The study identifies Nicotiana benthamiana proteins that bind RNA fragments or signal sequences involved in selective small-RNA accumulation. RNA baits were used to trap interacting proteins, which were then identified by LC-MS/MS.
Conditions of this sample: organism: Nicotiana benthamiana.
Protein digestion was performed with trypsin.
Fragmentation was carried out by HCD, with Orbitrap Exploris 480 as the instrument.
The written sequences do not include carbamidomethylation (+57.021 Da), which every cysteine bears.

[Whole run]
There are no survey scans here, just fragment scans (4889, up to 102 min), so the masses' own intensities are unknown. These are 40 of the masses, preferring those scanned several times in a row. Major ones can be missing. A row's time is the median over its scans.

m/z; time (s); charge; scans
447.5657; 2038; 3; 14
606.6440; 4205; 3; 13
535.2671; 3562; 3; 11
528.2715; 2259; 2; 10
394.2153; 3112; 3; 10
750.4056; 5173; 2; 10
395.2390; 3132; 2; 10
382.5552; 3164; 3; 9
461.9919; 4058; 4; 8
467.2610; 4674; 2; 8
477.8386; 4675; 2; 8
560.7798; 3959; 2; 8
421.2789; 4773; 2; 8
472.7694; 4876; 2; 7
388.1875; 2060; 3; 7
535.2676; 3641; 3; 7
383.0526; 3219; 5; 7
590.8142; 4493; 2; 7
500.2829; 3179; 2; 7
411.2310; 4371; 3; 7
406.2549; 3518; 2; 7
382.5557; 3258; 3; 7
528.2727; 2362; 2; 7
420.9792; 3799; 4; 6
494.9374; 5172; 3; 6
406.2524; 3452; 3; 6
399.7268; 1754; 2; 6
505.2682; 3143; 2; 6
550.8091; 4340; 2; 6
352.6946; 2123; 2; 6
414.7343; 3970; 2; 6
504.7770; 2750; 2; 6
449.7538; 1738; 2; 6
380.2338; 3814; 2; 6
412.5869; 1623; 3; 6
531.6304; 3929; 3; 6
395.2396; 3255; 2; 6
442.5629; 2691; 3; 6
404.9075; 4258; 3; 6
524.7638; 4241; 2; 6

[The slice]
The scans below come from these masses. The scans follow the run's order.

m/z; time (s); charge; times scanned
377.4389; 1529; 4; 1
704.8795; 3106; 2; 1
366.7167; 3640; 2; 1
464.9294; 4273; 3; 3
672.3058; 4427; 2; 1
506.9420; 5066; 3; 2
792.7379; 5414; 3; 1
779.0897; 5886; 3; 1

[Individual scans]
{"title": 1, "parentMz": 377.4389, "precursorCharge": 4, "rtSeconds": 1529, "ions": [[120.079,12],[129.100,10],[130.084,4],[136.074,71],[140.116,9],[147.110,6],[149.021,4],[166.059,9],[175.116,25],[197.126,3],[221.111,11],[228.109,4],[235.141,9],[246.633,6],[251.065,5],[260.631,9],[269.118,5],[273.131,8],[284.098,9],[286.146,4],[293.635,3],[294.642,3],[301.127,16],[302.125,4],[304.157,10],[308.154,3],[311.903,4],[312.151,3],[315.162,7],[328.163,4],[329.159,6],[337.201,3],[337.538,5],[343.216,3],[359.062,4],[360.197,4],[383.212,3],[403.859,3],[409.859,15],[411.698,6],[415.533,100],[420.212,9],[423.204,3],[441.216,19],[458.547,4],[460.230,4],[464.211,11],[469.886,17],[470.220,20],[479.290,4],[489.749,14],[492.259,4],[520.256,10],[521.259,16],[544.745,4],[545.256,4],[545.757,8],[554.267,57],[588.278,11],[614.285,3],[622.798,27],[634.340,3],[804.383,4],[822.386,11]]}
Best match: VYHERPHFHER
Confidence: confident, 99%
Other contenders: none
Identified fragments:
| m/z | ion |
|---|---|
| 120.079 | imm F |
| 136.074 | imm Y |
| 175.116 | y1 |
| 221.111 | y3 2+ |
| 235.141 | a2 |
| 273.131 | int YH-CO |
| 286.146 | y2-H2O |
| 294.642 | y4 2+ |
| 301.127 | int YH |
| 304.157 | y2 |
| 311.903 | y9 4+ |
| 312.151 | y9 4+ iso1 |
| 411.698 | y6 2+ |
| 415.533 | y9 3+ |
| 423.204 | y3-H2O |
| 441.216 | y3 |
| 460.230 | b7 2+ |
| 469.886 | y10 3+ |
| 470.220 | y10 3+ iso1 |
| 489.749 | y7 2+ |
| 520.256 | int HERP |
| 545.256 | y8-H2O 2+ |
| 545.757 | y8-NH3 2+ |
| 554.267 | y8 2+ |
| 588.278 | y4 |
| 614.285 | y9-NH3 2+ |
| 622.798 | y9 2+ |
| 804.383 | y6-H2O |
| 822.386 | y6 |

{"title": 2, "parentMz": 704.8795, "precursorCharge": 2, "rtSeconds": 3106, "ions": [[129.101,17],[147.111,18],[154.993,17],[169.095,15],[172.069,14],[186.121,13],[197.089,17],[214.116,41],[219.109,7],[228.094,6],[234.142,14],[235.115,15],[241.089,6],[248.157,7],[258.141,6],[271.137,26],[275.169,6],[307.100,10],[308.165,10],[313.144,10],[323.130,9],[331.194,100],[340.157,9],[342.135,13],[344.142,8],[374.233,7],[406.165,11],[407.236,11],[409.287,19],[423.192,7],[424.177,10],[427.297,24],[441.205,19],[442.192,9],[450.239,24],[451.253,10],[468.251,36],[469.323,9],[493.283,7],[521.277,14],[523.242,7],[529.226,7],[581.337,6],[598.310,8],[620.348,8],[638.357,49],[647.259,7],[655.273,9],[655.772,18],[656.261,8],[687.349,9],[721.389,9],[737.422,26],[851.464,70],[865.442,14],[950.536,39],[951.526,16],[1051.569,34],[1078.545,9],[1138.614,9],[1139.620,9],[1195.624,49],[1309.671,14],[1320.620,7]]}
Best match: VNGSTVNVGIHPSK
Confidence: confident, 99%
Other contenders: none
Identified fragments:
| m/z | ion |
|---|---|
| 129.101 | y1-H2O |
| 147.111 | y1 |
| 172.069 | int NG |
| 186.121 | a2 |
| 197.089 | b2-NH3 |
| 214.116 | b2 |
| 234.142 | y2 |
| 235.115 | int HP |
| 271.137 | b3 |
| 331.194 | y3 |
| 340.157 | b4-H2O |
| 407.236 | int VGIH |
| 441.205 | b5-H2O |
| 442.192 | b5-NH3 |
| 450.239 | y4-H2O |
| 468.251 | y4 |
| 581.337 | y5 |
| 598.310 | y12 2+ |
| 620.348 | y6-H2O |
| 638.357 | y6 |
| 737.422 | y7 |
| 851.464 | y8 |
| 950.536 | y9 |
| 1051.569 | y10 |
| 1078.545 | b11 |
| 1138.614 | y11 |
| 1139.620 | y11 iso1 |
| 1195.624 | y12 |
| 1309.671 | y13 |

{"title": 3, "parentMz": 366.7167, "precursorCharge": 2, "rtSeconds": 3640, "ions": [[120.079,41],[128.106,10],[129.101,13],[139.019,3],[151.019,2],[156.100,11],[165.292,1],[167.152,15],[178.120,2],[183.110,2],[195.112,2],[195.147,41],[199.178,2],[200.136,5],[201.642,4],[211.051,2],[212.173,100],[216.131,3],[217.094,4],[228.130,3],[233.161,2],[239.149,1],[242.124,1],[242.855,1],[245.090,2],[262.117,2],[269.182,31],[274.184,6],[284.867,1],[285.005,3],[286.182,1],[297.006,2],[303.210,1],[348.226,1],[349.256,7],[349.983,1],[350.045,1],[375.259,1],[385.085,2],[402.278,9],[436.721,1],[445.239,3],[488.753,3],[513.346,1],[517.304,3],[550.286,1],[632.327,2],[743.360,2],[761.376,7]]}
Best match: unidentified

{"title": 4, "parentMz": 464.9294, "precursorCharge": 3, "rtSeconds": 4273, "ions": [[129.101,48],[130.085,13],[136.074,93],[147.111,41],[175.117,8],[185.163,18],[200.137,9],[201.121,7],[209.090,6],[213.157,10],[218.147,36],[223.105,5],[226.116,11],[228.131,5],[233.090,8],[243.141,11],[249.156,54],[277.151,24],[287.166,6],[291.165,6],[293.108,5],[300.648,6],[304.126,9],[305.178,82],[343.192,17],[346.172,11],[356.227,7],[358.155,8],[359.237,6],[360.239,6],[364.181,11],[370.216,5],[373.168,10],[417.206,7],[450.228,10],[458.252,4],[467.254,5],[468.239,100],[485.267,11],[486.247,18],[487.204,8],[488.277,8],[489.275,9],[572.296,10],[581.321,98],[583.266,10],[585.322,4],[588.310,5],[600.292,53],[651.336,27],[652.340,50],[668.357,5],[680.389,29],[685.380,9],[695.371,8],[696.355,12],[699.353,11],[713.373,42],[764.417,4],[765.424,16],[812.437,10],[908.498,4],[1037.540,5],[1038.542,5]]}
Best match: LNKEDIVLYSAK
Confidence: possible, 50%
Other contenders: LNKEDLVLYSAK [possible, 50%]
The I/L forms fit the peaks equally well.
Identified fragments, taking the likeliest candidate:
| m/z | ion |
|---|---|
| 129.101 | y1-H2O |
| 130.085 | y1-NH3 |
| 136.074 | imm Y |
| 147.111 | y1 |
| 185.163 | int IV-CO |
| 200.137 | a2 |
| 201.121 | y2-NH3 |
| 213.157 | int IV |
| 218.147 | y2 |
| 228.131 | b2 |
| 243.141 | int NK |
| 249.156 | int LY-CO |
| 277.151 | int LY |
| 287.166 | y3-H2O |
| 291.165 | y5 2+ |
| 300.648 | b5 2+ |
| 305.178 | y3 |
| 346.172 | int LYS-H2O |
| 356.227 | b3 |
| 358.155 | int EDI |
| 364.181 | int LYS |
| 373.168 | int KED |
| 450.228 | y4-H2O |
| 467.254 | b4-H2O |
| 468.239 | y4 |
| 485.267 | b4 |
| 486.247 | int KEDI |
| 572.296 | a5 |
| 581.321 | y5 |
| 583.266 | b5-NH3 |
| 588.310 | b10 2+ |
| 600.292 | b5 |
| 680.389 | y6 |
| 685.380 | a6 |
| 713.373 | b6 |
| 812.437 | b7 |
| 908.498 | y8 |
| 1037.540 | y9 |
| 1038.542 | y9 iso1 |

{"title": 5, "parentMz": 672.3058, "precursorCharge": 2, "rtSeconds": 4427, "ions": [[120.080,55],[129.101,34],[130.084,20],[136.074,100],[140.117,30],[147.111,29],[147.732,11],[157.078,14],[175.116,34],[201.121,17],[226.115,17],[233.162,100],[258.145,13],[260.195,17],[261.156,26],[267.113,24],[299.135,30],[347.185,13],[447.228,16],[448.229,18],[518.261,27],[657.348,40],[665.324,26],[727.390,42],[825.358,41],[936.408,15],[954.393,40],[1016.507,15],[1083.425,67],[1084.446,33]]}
Best match: FIEECFASANR
Confidence: confident, 99%
Other contenders: none
Identified fragments:
| m/z | ion |
|---|---|
| 120.080 | imm F |
| 175.116 | y1 |
| 233.162 | a2 |
| 261.156 | b2 |
| 447.228 | y4 |
| 518.261 | y5 |
| 665.324 | y6 |
| 825.358 | y7 |
| 954.393 | y8 |
| 1083.425 | y9 |

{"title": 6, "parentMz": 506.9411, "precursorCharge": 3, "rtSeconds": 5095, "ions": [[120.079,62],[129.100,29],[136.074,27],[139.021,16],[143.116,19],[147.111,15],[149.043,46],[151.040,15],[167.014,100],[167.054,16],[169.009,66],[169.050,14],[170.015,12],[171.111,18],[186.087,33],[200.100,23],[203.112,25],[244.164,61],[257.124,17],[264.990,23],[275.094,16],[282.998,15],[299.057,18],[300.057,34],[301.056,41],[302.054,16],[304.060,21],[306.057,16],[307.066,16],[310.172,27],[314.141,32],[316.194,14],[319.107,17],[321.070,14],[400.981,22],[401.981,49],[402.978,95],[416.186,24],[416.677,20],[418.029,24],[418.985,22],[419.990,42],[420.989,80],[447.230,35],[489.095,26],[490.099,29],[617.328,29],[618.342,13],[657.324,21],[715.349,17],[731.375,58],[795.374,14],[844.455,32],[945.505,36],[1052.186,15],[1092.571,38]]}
Best match: IGGAQFTLNGIHYK
Confidence: confident, 99%
Other contenders: none
Identified fragments:
| m/z | ion |
|---|---|
| 120.079 | imm F |
| 129.100 | y1-H2O |
| 136.074 | imm Y |
| 143.116 | a2 |
| 147.111 | y1 |
| 171.111 | b2 |
| 186.087 | int GGA |
| 310.172 | y2 |
| 314.141 | int GGAQ |
| 447.230 | y3 |
| 617.328 | y5 |
| 657.324 | b7-H2O |
| 731.375 | y6 |
| 844.455 | y7 |
| 945.505 | y8 |
| 1092.571 | y9 |

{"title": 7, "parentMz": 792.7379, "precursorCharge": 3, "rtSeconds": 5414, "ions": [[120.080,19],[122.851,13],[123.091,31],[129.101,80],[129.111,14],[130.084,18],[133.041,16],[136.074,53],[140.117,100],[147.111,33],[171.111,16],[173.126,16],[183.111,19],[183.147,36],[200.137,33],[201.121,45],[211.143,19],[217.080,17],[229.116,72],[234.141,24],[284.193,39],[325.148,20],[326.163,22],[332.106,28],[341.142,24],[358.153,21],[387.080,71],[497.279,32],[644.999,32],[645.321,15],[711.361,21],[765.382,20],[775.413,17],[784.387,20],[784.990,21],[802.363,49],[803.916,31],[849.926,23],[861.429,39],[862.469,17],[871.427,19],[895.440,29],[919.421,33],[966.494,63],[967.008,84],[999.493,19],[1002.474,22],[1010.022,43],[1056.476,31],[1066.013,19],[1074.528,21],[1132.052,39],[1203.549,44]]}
Best match: IDESPLDGKVFDREGLEELSK
Confidence: confident, 99%
Other contenders: none
Identified fragments:
| m/z | ion |
|---|---|
| 120.080 | imm F |
| 129.101 | y1-H2O |
| 129.111 | imm R |
| 130.084 | y1-NH3 |
| 147.111 | y1 |
| 201.121 | a2 |
| 229.116 | b2 |
| 234.141 | y2 |
| 332.106 | int DES |
| 358.153 | b3 |
| 711.361 | y12 2+ |
| 775.413 | y7 |
| 803.916 | y14 2+ |
| 861.429 | y15 2+ |
| 966.494 | y17 2+ |
| 1010.022 | y18 2+ |
| 1066.013 | y19-NH3 2+ |
| 1074.528 | y19 2+ |
| 1132.052 | y20 2+ |

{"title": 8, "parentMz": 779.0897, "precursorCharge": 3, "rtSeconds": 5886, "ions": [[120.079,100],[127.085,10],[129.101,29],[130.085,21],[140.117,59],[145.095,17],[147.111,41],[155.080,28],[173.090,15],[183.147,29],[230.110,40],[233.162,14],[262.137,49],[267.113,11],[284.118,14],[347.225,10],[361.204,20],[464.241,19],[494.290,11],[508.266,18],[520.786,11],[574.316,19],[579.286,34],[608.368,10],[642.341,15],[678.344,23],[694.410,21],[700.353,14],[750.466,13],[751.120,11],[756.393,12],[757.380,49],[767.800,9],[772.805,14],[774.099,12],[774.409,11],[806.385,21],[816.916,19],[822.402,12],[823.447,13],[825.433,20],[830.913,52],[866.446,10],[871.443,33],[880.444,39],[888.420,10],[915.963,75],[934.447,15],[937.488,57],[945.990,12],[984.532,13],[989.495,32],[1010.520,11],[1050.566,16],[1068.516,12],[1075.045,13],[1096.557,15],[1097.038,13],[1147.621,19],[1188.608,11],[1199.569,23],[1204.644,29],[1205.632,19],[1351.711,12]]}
Best match: TQIGKVDEIFGPINESLFSIK
Confidence: confident, 99%
Other contenders: none
Identified fragments:
| m/z | ion |
|---|---|
| 120.079 | imm F |
| 129.101 | y1-H2O |
| 130.085 | y1-NH3 |
| 147.111 | y1 |
| 230.110 | b2 |
| 347.225 | y3 |
| 494.290 | y4 |
| 574.316 | y10 2+ |
| 694.410 | y6 |
| 823.447 | y7 |
| 871.443 | b8 |
| 937.488 | y8 |
| 984.532 | b9 |
| 1050.566 | y9 |
| 1147.621 | y10 |
| 1188.608 | b11 |
| 1204.644 | y11 |
| 1351.711 | y12 |

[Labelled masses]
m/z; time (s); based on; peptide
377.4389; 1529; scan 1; VYHERPHFHER
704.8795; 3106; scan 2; VNGSTVNVGIHPSK
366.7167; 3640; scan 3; no label
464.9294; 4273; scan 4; LNKEDIVLYSAK (I or L uncertain)
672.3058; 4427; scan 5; FIEECFASANR
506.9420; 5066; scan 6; IGGAQFTLNGIHYK
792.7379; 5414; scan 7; IDESPLDGKVFDREGLEELSK
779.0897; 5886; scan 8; TQIGKVDEIFGPINESLFSIK